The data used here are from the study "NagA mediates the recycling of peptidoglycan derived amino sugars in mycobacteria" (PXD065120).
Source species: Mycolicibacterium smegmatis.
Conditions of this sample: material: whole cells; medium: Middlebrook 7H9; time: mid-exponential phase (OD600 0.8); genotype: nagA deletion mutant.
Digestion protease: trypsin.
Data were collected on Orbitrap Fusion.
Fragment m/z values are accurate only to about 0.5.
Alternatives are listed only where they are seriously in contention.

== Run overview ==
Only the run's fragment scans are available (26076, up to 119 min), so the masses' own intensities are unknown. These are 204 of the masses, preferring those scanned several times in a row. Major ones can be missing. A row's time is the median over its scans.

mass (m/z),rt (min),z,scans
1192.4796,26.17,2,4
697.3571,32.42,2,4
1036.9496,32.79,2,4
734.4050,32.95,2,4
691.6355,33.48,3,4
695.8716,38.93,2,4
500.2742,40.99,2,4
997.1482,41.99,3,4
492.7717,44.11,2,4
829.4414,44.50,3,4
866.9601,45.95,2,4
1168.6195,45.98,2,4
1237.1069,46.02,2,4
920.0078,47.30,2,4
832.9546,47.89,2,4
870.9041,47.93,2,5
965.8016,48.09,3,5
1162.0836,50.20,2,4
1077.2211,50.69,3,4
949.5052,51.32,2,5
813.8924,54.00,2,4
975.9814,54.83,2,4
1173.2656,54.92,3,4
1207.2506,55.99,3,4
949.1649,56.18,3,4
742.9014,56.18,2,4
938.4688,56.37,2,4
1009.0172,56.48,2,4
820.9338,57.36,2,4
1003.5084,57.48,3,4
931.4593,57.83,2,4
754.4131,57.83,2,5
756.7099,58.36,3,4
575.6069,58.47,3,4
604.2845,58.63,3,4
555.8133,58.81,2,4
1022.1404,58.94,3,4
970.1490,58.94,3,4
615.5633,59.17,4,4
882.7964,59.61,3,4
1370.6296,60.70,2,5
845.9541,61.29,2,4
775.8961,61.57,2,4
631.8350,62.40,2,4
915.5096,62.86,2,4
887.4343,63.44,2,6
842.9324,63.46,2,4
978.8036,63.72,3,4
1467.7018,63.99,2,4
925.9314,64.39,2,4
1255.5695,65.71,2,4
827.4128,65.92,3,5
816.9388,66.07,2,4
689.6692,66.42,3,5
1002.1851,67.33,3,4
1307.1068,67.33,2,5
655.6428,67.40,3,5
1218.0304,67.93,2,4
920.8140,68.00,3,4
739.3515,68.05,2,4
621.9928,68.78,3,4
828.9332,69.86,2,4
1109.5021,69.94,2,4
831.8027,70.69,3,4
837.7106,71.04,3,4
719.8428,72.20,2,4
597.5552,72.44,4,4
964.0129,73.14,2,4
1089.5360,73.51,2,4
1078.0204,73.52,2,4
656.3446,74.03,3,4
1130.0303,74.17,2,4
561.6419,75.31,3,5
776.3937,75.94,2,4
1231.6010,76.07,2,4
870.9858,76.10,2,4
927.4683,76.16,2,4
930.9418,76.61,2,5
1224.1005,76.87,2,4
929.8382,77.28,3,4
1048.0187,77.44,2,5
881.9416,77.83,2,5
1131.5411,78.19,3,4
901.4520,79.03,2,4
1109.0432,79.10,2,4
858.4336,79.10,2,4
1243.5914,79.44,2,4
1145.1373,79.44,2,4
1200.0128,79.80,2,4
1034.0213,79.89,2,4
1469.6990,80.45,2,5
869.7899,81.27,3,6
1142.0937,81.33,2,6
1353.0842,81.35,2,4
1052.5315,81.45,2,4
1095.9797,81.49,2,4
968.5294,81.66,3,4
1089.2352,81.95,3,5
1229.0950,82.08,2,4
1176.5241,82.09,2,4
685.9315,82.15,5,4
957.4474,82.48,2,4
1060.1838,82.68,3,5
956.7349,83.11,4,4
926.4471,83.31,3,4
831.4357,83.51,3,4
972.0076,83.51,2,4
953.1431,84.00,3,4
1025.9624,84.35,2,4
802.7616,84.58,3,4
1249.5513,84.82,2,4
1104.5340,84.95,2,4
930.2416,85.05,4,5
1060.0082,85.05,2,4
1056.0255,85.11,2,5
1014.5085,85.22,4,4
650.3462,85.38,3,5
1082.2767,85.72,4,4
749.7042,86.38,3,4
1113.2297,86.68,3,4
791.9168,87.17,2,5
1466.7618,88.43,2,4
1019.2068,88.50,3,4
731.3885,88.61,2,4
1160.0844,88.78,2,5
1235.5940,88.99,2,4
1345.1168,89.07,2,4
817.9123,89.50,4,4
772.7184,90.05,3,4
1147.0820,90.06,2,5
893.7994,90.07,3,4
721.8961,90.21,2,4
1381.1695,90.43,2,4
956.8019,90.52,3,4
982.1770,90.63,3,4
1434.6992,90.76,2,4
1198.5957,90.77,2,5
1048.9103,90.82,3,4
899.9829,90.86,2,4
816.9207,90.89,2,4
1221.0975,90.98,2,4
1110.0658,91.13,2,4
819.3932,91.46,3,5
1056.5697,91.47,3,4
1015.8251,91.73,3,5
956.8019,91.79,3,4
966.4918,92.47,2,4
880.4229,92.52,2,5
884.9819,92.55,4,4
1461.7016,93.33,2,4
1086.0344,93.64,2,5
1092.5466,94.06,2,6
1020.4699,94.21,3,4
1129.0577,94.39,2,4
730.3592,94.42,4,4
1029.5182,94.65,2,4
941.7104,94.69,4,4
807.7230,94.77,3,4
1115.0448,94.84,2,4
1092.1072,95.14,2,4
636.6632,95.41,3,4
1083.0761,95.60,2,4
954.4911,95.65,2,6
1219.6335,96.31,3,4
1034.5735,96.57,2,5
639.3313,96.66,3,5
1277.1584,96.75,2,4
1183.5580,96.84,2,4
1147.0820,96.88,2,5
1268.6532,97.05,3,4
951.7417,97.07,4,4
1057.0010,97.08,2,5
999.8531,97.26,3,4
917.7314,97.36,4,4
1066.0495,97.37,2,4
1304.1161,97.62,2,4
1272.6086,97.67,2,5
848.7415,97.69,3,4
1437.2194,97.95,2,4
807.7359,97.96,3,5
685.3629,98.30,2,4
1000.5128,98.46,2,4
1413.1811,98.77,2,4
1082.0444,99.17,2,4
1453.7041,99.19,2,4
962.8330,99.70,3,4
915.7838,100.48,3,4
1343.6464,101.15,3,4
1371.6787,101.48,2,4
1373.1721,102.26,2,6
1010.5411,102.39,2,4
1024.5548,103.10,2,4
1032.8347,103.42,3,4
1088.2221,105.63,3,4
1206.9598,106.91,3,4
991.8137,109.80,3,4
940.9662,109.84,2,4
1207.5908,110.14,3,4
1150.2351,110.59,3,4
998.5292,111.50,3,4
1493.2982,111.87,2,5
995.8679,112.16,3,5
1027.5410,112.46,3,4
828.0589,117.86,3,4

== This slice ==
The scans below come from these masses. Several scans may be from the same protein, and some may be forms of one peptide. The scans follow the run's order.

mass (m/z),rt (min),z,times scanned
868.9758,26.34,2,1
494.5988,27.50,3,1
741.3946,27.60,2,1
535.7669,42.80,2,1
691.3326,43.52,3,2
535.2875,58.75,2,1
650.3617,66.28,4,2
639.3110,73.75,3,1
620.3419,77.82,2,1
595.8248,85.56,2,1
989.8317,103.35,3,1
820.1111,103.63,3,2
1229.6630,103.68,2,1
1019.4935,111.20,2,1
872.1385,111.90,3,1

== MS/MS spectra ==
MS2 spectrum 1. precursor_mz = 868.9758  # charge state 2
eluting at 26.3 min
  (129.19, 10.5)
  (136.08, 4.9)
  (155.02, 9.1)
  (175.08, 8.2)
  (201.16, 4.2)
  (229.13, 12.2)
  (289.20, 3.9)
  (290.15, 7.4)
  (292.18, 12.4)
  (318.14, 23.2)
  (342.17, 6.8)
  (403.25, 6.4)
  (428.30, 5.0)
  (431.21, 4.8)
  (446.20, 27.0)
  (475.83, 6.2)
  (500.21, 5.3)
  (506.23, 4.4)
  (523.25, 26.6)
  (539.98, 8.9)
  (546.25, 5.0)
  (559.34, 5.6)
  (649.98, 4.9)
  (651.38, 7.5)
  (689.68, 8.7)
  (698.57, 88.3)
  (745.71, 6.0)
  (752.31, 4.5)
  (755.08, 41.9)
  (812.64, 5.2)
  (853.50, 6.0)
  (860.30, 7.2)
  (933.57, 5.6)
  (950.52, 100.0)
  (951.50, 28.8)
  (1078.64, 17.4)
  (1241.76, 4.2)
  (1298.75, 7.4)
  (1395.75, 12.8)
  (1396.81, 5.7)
Interpreted peaks: y1 175.08, y2 289.20, y4 523.25, y5 651.38, y6 752.31, y7 853.50, y8 950.52, y8 2+ 475.83, y9 1078.64, y9 2+ 539.98, y10 1241.76, y11 1298.75, y11 2+ 649.98, y12 1395.75, y12 2+ 698.57, y13 2+ 755.08, y14 2+ 812.64, b2 229.13, b3 342.17, y4-NH3 506.23, y8-NH3 933.57, a2 201.16, immonium Y 136.08, y8 13C 951.50, y12 13C 1396.81
Putative IDs:
- IDLPGYKPTTKPHNR, 99%
Source protein: Acetolactate synthase (ilvB, I7FZV4)

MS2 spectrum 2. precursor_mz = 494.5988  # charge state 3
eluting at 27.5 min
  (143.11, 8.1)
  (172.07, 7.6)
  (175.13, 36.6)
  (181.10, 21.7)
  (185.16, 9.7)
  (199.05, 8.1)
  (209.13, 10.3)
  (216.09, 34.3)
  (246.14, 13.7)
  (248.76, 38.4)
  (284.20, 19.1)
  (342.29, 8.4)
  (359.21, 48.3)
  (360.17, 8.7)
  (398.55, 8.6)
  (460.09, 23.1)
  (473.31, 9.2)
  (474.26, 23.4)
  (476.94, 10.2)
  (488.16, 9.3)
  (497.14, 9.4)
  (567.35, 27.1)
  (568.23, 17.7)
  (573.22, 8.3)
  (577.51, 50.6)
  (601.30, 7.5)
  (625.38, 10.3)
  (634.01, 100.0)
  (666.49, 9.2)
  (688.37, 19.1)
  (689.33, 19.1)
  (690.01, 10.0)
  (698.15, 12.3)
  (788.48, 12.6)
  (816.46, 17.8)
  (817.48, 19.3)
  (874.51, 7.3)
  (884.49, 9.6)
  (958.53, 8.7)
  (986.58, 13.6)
Interpreted peaks: y1 175.13, y2 246.14, y3 359.21, y4 2+ 248.76, y5 567.35, y5 2+ 284.20, y6 666.49, y7 2+ 398.55, y10 2+ 577.51, y11 2+ 634.01, y12 2+ 698.15, b2 216.09, b7 816.46, b9 986.58, y3-NH3 342.29, b2-NH3 199.05, y3 13C 360.17
Putative IDs:
- SQISRDEVAHLAR, 99%
Source protein: Aspartyl/glutamyl-tRNA(Asn/Gln) amidotransferase subunit C (gatC, A0QUW9)

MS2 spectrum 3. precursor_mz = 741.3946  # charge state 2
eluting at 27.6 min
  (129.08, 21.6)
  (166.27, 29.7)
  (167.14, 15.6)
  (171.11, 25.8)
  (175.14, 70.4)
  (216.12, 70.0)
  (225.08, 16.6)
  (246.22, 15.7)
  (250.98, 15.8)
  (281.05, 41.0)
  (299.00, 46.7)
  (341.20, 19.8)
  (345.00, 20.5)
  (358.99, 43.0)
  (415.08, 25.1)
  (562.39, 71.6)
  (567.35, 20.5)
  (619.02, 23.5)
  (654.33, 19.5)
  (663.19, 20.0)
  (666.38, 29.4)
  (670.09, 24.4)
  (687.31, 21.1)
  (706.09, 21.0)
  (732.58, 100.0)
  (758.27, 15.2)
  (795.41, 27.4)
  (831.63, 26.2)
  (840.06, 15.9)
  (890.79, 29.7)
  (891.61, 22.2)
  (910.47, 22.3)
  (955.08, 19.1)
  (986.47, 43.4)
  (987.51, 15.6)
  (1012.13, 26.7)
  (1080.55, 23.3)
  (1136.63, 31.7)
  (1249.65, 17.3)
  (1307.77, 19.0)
Same neutral mass as scan 2, at another charge and at about the same time. Shared peaks include that scan's b2, b9, y1, y2, y5 and y6.
Interpreted peaks: y1 175.14, y2 246.22, y5 567.35, y6 666.38, y7 795.41, y8 910.47, b2 216.12, b6 687.31, b9 986.47, b10 2+ 562.39, b11 2+ 619.02, b12 1307.77, b12 2+ 654.33, y3-H2O 341.20, y11-NH3 1249.65, p-H2O 2+ 732.58, b9 13C 987.51
Putative IDs:
- SQISRDEVAHLAR, 99%
Source protein: Aspartyl/glutamyl-tRNA(Asn/Gln) amidotransferase subunit C (gatC, A0QUW9)

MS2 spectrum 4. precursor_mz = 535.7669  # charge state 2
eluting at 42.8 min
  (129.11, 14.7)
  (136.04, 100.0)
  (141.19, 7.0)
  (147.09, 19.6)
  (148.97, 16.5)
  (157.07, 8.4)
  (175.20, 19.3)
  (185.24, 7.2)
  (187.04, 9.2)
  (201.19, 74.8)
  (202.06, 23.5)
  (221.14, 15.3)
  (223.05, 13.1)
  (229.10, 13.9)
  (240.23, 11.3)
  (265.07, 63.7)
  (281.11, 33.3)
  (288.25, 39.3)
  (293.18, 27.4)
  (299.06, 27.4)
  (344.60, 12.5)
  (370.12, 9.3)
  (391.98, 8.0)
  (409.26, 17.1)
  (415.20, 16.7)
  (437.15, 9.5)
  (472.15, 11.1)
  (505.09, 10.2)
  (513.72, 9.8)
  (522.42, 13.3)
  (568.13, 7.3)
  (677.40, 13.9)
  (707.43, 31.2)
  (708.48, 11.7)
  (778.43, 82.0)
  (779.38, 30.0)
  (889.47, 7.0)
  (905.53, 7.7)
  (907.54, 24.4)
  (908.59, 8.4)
Interpreted peaks: y1 175.20, y3 409.26, y4 522.42, y6 707.43, y7 778.43, y8 907.54, b2 293.18, y1-H2O 157.07, y8-H2O 889.47, a2 265.07, y6 13C 708.48, y7 13C 779.38, y8 13C 908.59
Putative IDs:
- YEAGQISFR, 99%
Source protein: Glucosamine-6-phosphate deaminase (nagB, A0QU88)

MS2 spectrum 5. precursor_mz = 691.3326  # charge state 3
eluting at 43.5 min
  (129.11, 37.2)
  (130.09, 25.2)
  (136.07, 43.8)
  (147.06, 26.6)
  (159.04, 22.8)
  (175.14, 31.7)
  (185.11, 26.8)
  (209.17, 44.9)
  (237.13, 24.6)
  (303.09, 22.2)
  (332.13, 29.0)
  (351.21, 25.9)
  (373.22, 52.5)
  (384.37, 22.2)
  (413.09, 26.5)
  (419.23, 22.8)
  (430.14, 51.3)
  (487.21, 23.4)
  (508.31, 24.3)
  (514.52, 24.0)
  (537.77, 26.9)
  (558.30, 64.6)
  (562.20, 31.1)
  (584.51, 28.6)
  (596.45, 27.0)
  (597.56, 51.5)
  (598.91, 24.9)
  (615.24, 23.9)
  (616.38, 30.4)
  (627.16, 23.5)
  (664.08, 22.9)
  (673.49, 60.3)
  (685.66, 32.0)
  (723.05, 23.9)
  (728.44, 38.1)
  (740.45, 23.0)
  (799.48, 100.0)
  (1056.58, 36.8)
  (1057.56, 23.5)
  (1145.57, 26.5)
Interpreted peaks: y1 175.14, y2 303.09, y4 487.21, y5 558.30, y7 728.44, y8 799.48, y11 1056.58, y12 2+ 597.56, b4-NH3 430.14, p-H2O 3+ 685.66, y11 13C 1057.56
Putative IDs:
- QNM[+15.9949]GMPGM[+15.9949]HGTVAAVAALQR, 45%
- QNM[+15.9949]GM[+15.9949]PGMHGTVAAVAALQR, 45%
Source protein: Acetolactate synthase (ilvB, I7FZV4)

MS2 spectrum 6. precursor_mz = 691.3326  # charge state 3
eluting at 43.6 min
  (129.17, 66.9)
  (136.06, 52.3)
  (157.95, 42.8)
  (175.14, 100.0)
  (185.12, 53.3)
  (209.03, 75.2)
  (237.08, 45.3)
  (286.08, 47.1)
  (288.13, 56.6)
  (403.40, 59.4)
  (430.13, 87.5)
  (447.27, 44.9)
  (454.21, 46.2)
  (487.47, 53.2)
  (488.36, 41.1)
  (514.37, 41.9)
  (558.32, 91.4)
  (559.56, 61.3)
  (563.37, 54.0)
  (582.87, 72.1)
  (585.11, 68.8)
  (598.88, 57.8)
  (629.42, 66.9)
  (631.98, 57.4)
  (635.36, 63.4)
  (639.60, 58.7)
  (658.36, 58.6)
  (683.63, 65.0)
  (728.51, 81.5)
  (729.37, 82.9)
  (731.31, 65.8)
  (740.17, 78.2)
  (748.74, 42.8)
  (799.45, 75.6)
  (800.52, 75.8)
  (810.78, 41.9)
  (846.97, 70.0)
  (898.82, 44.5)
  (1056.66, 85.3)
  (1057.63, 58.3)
Interpreted peaks: y1 175.14, y5 558.32, y7 728.51, y8 799.45, y11 1056.66, y15 2+ 740.17, b4 447.27, y11 13C 1057.63
Putative IDs:
- QNM[+15.9949]GM[+15.9949]PGMHGTVAAVAALQR, 85%
- QNM[+15.9949]GMPGM[+15.9949]HGTVAAVAALQR, 10%
Source protein: Acetolactate synthase (ilvB, I7FZV4)

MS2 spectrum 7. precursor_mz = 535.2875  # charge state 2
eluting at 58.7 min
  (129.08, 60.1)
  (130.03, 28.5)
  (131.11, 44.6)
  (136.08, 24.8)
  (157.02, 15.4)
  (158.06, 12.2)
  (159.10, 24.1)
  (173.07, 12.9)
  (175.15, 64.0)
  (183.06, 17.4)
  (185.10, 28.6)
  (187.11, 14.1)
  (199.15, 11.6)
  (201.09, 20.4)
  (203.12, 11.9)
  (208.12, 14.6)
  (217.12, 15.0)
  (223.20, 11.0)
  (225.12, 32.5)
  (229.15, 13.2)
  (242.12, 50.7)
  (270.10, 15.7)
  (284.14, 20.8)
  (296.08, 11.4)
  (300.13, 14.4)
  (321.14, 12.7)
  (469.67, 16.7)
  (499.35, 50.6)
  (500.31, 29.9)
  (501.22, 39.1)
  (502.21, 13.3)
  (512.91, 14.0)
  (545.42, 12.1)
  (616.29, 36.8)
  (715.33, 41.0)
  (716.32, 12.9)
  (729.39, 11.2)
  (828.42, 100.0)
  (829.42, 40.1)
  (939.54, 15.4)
Interpreted peaks: y1 175.15, y3 501.22, y4 616.29, y5 715.33, y6 828.42, b2 242.12, y1-H2O 157.02, y2-NH3 321.14, b2-NH3 225.12, immonium Y 136.08, y3 13C 502.21, y5 13C 716.32, y6 13C 829.42
Putative IDs:
- LQLVDYYR, 99%
Source protein: Glucosamine-6-phosphate deaminase (nagB, A0QU88)

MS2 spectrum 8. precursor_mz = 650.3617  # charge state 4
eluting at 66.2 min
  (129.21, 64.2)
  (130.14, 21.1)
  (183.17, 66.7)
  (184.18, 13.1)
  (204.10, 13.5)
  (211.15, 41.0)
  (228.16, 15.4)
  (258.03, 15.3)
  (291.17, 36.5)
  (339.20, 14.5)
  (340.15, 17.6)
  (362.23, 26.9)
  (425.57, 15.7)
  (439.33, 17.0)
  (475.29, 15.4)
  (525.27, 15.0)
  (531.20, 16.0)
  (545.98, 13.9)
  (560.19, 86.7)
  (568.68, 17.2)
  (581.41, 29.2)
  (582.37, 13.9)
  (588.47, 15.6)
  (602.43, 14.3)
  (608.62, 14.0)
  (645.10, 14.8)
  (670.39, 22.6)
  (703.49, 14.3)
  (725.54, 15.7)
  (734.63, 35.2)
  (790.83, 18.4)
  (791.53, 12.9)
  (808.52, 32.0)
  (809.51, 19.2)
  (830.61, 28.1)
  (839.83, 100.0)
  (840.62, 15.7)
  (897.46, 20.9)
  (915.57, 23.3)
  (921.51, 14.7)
Interpreted peaks: y2 204.10, y3 291.17, y4 362.23, y5 475.29, y6 588.47, y7 703.49, y9 897.46, y14 2+ 734.63, y15 2+ 790.83, y16 2+ 839.83, y16 3+ 560.19, b2 228.16, b7 2+ 340.15, b8 808.52, b9 921.51, y1-H2O 129.21, y14-H2O 2+ 725.54, y16-H2O 2+ 830.61, b2-NH3 211.15, b8 13C 809.51
Putative IDs:
- VKPIIGAELPIENAQQGHDLLASGK, 99%
Source protein: Quinone oxidoreductase (MSMEG_6362, A0R5Y8)

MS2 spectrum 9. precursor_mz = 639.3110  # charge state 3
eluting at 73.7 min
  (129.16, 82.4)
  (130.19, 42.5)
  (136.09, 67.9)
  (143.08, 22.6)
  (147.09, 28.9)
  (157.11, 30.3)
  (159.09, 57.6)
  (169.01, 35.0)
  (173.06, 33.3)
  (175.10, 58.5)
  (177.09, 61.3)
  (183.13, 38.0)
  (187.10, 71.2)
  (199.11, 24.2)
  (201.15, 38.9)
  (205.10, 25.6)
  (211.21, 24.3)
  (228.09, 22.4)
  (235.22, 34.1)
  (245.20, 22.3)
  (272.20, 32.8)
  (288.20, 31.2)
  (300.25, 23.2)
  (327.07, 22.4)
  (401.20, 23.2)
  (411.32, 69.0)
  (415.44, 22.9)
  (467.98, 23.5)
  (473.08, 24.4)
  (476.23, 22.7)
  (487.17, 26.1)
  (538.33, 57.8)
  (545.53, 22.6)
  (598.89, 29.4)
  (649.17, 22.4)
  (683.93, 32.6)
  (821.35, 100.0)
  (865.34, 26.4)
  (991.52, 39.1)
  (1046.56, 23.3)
Interpreted peaks: y1 175.10, y3 401.20, y3 2+ 201.15, y4 538.33, y5 2+ 327.07, y7 821.35, y7 2+ 411.32, y8 2+ 467.98, y9 991.52, b2 205.10, y1-H2O 157.11, y9-H2O 2+ 487.17, b2-H2O 187.10, a2 177.09, immonium Y 136.09
Putative IDs:
- GFTLDEYVGLPADHPER, 99%
Source protein: Glucosamine-6-phosphate deaminase (nagB, A0QU88)

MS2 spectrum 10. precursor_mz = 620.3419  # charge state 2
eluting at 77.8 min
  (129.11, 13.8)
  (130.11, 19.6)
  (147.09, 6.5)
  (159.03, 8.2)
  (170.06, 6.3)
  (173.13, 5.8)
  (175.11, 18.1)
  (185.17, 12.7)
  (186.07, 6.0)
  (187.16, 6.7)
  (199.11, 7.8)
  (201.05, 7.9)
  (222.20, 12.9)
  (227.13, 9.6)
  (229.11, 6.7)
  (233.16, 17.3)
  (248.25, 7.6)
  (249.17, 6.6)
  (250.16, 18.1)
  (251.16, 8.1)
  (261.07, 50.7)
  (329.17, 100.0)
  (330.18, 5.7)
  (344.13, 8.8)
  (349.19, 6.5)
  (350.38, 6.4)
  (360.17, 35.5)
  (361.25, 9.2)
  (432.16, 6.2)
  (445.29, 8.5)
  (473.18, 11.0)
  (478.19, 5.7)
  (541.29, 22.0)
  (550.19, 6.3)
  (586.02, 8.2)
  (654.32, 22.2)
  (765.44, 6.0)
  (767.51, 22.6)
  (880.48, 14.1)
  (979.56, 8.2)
Interpreted peaks: y1 175.11, y3 329.17, y5 541.29, y6 654.32, y7 767.51, y8 880.48, y9 979.56, b2 261.07, b3 360.17, b4 473.18, a2 233.16, a4 445.29, b3 13C 361.25
Putative IDs:
- MEVIILPDPGR, 99%
Source protein: Glucosamine-6-phosphate deaminase (nagB, A0QU88)

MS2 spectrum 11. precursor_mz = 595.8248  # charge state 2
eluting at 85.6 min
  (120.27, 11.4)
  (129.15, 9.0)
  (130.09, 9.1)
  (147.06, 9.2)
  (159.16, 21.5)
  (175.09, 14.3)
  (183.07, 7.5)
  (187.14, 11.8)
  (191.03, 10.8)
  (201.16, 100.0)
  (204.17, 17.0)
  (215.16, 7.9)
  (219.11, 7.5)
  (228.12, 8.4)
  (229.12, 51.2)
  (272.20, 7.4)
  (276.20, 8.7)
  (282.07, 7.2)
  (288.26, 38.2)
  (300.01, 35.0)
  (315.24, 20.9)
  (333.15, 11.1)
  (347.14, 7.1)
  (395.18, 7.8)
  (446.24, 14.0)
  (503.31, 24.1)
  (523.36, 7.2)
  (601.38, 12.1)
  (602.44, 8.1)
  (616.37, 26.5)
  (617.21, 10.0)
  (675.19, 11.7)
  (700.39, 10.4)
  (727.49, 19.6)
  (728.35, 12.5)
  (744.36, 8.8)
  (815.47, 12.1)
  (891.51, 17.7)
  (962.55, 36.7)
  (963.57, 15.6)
Interpreted peaks: y1 175.09, y3 333.15, y6 744.36, y7 891.51, y7 2+ 446.24, b2 187.14, b3 300.01, y2-NH3 215.16, y3-H2O 315.24, y6-NH3 727.49, b3-H2O 282.07, a2 159.16, a3 272.20
Putative IDs:
- DALM[+15.9949]RRVTGR, 99%
Source protein: Glycosyltransferase, MGT family (MSMEI_2280, I7FB30)

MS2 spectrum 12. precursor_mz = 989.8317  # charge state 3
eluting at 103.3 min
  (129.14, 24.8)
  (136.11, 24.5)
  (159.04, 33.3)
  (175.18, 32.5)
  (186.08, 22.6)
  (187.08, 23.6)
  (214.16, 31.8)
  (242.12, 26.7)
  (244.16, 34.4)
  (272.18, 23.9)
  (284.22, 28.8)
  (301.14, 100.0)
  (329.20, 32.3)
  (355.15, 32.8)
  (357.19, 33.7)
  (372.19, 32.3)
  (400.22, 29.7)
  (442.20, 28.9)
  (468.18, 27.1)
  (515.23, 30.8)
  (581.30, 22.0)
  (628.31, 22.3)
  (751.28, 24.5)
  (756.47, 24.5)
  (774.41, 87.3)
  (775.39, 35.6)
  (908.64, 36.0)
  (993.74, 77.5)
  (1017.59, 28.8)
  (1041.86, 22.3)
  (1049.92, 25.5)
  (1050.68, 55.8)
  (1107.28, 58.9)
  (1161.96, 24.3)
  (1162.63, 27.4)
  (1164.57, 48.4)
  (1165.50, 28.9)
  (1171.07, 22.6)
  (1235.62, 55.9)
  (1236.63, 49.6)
Interpreted peaks: y1 175.18, y8 774.41, y10 1017.59, y11 1164.57, y12 1235.62, y18 2+ 908.64, y20 2+ 993.74, y21 2+ 1049.92, y23 2+ 1171.07, b2 187.08, b3 244.16, b4 301.14, b5 400.22, b6 515.23, b7 628.31, a2 159.04, a5 372.19, y17-H2O 3+ or y17-NH3 3+ 581.30, b8 or y8-H2O 756.47, y8 13C 775.39, y11 13C 1165.50, y12 13C 1236.63
Putative IDs:
- DAGGVDLQILGIGTDGHIAFNEPGSSLASR, 99%
Source protein: Glucosamine-6-phosphate deaminase (nagB, A0QU88)

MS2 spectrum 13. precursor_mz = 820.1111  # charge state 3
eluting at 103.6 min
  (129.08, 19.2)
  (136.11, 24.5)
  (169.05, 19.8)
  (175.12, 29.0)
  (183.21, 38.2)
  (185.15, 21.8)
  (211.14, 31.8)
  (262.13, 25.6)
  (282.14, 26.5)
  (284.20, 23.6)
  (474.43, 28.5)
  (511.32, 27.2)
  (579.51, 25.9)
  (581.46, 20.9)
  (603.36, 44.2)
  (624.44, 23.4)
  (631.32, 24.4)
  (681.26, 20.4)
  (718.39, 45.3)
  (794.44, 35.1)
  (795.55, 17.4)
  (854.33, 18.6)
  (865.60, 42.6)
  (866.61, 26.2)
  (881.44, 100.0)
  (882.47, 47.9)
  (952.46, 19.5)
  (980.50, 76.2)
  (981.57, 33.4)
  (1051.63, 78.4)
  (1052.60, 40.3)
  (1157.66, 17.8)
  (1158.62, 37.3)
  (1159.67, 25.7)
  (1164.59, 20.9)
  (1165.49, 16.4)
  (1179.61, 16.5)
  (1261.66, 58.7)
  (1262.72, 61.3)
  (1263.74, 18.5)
Interpreted peaks: y1 175.12, y2 262.13, y4 474.43, y5 603.36, y6 718.39, y7 881.44, y8 980.50, y9 1051.63, y10 1164.59, y11 1261.66, y11 2+ 631.32, b5 511.32, b6 624.44, b7 681.26, b8 794.44, b9 865.60, b13-H2O 1179.61, immonium Y 136.11, b8 13C 795.55, b9 13C 866.61, y7 13C 882.47, y8 13C 981.57, y9 13C 1052.60, y10 13C 1165.49
Putative IDs:
- KPDAVLGLATGSSPLAVYDELVSR, 99%
Source protein: Glucosamine-6-phosphate deaminase (nagB, A0QU88)

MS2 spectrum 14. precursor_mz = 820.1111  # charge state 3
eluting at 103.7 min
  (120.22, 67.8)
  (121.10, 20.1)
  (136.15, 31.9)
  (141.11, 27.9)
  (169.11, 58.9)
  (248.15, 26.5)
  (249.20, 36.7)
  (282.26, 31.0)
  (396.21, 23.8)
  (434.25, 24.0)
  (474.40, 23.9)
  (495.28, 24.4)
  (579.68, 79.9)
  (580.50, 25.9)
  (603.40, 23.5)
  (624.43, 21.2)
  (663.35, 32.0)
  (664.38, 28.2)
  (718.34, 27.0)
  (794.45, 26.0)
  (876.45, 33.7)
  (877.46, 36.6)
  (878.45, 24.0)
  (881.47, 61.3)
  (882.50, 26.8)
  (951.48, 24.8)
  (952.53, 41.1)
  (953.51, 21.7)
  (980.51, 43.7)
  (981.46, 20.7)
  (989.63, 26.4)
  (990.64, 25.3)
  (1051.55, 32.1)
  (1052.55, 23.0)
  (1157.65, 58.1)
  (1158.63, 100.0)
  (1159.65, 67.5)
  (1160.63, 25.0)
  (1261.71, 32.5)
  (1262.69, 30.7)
Same precursor as scan 13 and at about the same time. Recurring here: that scan's b8, y4, y5, y6, y7, y8, y9 and y11.
Interpreted peaks: y4 474.40, y5 603.40, y6 718.34, y7 881.47, y8 980.51, y9 1051.55, y11 1261.71, b6 624.43, b8 794.45, b7-H2O 663.35, immonium Y 136.15, y7 13C 882.50, y8 13C 981.46, y9 13C 1052.55, y11 13C 1262.69
Putative IDs:
- KPDAVLGLATGSSPLAVYDELVSR, 90%
Source protein: Glucosamine-6-phosphate deaminase (nagB, A0QU88)

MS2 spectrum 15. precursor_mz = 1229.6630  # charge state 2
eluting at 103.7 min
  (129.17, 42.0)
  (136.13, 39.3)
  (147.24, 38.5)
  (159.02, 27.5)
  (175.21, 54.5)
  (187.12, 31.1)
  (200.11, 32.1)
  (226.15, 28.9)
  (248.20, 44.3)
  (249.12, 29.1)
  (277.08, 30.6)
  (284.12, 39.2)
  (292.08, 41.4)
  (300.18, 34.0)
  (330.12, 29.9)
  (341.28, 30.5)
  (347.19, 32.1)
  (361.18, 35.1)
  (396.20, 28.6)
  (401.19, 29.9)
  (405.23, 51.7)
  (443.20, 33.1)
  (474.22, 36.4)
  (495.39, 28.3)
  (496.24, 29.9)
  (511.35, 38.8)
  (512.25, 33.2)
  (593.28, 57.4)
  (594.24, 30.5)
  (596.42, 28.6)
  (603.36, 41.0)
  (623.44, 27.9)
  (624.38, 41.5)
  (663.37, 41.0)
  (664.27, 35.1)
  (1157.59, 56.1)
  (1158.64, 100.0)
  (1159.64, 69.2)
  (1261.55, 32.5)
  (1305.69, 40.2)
Same neutral mass as scan 13, in a different charge state and at about the same time. Recurring here: scan 13's b5, b6, y1, y4, y5 and y11.
Interpreted peaks: y1 175.21, y3 361.18, y4 474.22, y5 603.36, y11 1261.55, b2 226.15, b3 341.28, b5 511.35, b6 624.38, b7-H2O 663.37, a6 596.42, immonium Y 136.13
Putative IDs:
- KPDAVLGLATGSSPLAVYDELVSR, 90%
Source protein: Glucosamine-6-phosphate deaminase (nagB, A0QU88)

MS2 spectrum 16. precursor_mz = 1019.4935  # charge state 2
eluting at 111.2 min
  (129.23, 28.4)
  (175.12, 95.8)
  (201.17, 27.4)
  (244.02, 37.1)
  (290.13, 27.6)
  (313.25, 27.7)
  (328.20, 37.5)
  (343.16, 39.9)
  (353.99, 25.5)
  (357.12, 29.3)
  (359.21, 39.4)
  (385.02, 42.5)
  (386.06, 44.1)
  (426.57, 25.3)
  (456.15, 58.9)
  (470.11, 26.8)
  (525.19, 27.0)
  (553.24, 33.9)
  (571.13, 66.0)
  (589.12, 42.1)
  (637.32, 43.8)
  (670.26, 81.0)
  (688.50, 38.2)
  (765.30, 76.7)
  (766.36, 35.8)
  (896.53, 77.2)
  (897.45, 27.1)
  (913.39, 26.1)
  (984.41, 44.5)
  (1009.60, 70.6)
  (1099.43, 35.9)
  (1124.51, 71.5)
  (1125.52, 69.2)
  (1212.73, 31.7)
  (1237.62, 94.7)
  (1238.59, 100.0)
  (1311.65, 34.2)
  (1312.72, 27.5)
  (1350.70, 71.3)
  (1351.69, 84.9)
Interpreted peaks: y1 175.12, y2 290.13, y5 637.32, y7 765.30, y8 896.53, y9 1009.60, y10 1124.51, y11 1237.62, y12 1350.70, b6 589.12, b7 688.50, b3-H2O 328.20, b5-H2O 456.15, b6-H2O 571.13, b7-H2O 670.26, y7 13C 766.36, y8 13C 897.45
Putative IDs:
- ETDGADVILDIMGAAYLDR, 99%
Source protein: Quinone oxidoreductase (MSMEG_6362, A0R5Y8)

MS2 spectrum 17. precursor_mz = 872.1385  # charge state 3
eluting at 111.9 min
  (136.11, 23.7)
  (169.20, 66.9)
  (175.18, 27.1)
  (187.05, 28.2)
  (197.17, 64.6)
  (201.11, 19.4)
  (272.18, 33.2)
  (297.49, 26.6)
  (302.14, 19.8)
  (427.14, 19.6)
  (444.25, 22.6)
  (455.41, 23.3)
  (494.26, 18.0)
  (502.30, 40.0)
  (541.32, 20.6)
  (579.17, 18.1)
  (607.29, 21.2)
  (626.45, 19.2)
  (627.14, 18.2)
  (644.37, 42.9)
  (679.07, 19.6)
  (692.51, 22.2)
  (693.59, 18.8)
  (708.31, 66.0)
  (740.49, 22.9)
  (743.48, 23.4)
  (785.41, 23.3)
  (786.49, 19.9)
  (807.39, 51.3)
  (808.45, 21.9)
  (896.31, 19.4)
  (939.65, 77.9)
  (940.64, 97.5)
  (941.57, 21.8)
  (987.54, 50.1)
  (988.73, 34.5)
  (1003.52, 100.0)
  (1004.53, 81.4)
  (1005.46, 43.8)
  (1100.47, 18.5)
Interpreted peaks: y1 175.18, y3 2+ 197.17, y5 607.29, y6 708.31, y7 807.39, y9 1003.52, y9 2+ 502.30, b2 187.05, b8 785.41, y7 13C 808.45
Putative IDs:
- GEATAELLELAELTGIPVVTTLM[+15.9949]AR, 90%
Source protein: Acetolactate synthase (ilvB, I7FZV4)

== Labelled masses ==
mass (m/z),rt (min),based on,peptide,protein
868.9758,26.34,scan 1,IDLPGYKPTTKPHNR,ilvB
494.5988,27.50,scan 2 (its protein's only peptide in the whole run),SQISRDEVAHLAR,gatC (rests on one peptide)
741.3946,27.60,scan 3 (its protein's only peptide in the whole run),SQISRDEVAHLAR,gatC (rests on one peptide)
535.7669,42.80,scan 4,YEAGQISFR,nagB
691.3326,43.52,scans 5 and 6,QNM[+15.9949]GM[+15.9949]PGMHGTVAAVAALQR (site uncertain),ilvB
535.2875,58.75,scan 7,LQLVDYYR,nagB
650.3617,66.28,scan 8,VKPIIGAELPIENAQQGHDLLASGK,Quinone oxidoreductase (A0R5Y8)
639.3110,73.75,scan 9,GFTLDEYVGLPADHPER,nagB
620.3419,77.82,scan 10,MEVIILPDPGR,nagB
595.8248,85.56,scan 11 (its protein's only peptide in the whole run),DALM[+15.9949]RRVTGR,"Glycosyltransferase, MGT family (I7FB30) (rests on one peptide)"
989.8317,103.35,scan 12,DAGGVDLQILGIGTDGHIAFNEPGSSLASR,nagB
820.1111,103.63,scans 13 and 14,KPDAVLGLATGSSPLAVYDELVSR,nagB
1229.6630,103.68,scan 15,KPDAVLGLATGSSPLAVYDELVSR,nagB
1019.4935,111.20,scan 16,ETDGADVILDIMGAAYLDR,Quinone oxidoreductase (A0R5Y8)
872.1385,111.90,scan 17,GEATAELLELAELTGIPVVTTLM[+15.9949]AR,ilvB

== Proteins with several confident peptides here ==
- Scans 1, 5, 6 and 17: 3 peptides of Acetolactate synthase (ilvB, I7FZV4). These scans cover residues 211-225, 251-275 and 284-303 of its 618 residues.
- Scans 4, 7, 9, 10, 12, 13, 14 and 15: 6 peptides of Glucosamine-6-phosphate deaminase (nagB, A0QU88). These scans cover residues 1-11, 27-59, 63-79, 122-151 and 242-249 of its 261 residues.
- Scans 8 and 16: 2 peptides of Quinone oxidoreductase (MSMEG_6362, A0R5Y8). These scans cover residues 200-218 and 290-314 of its 325 residues.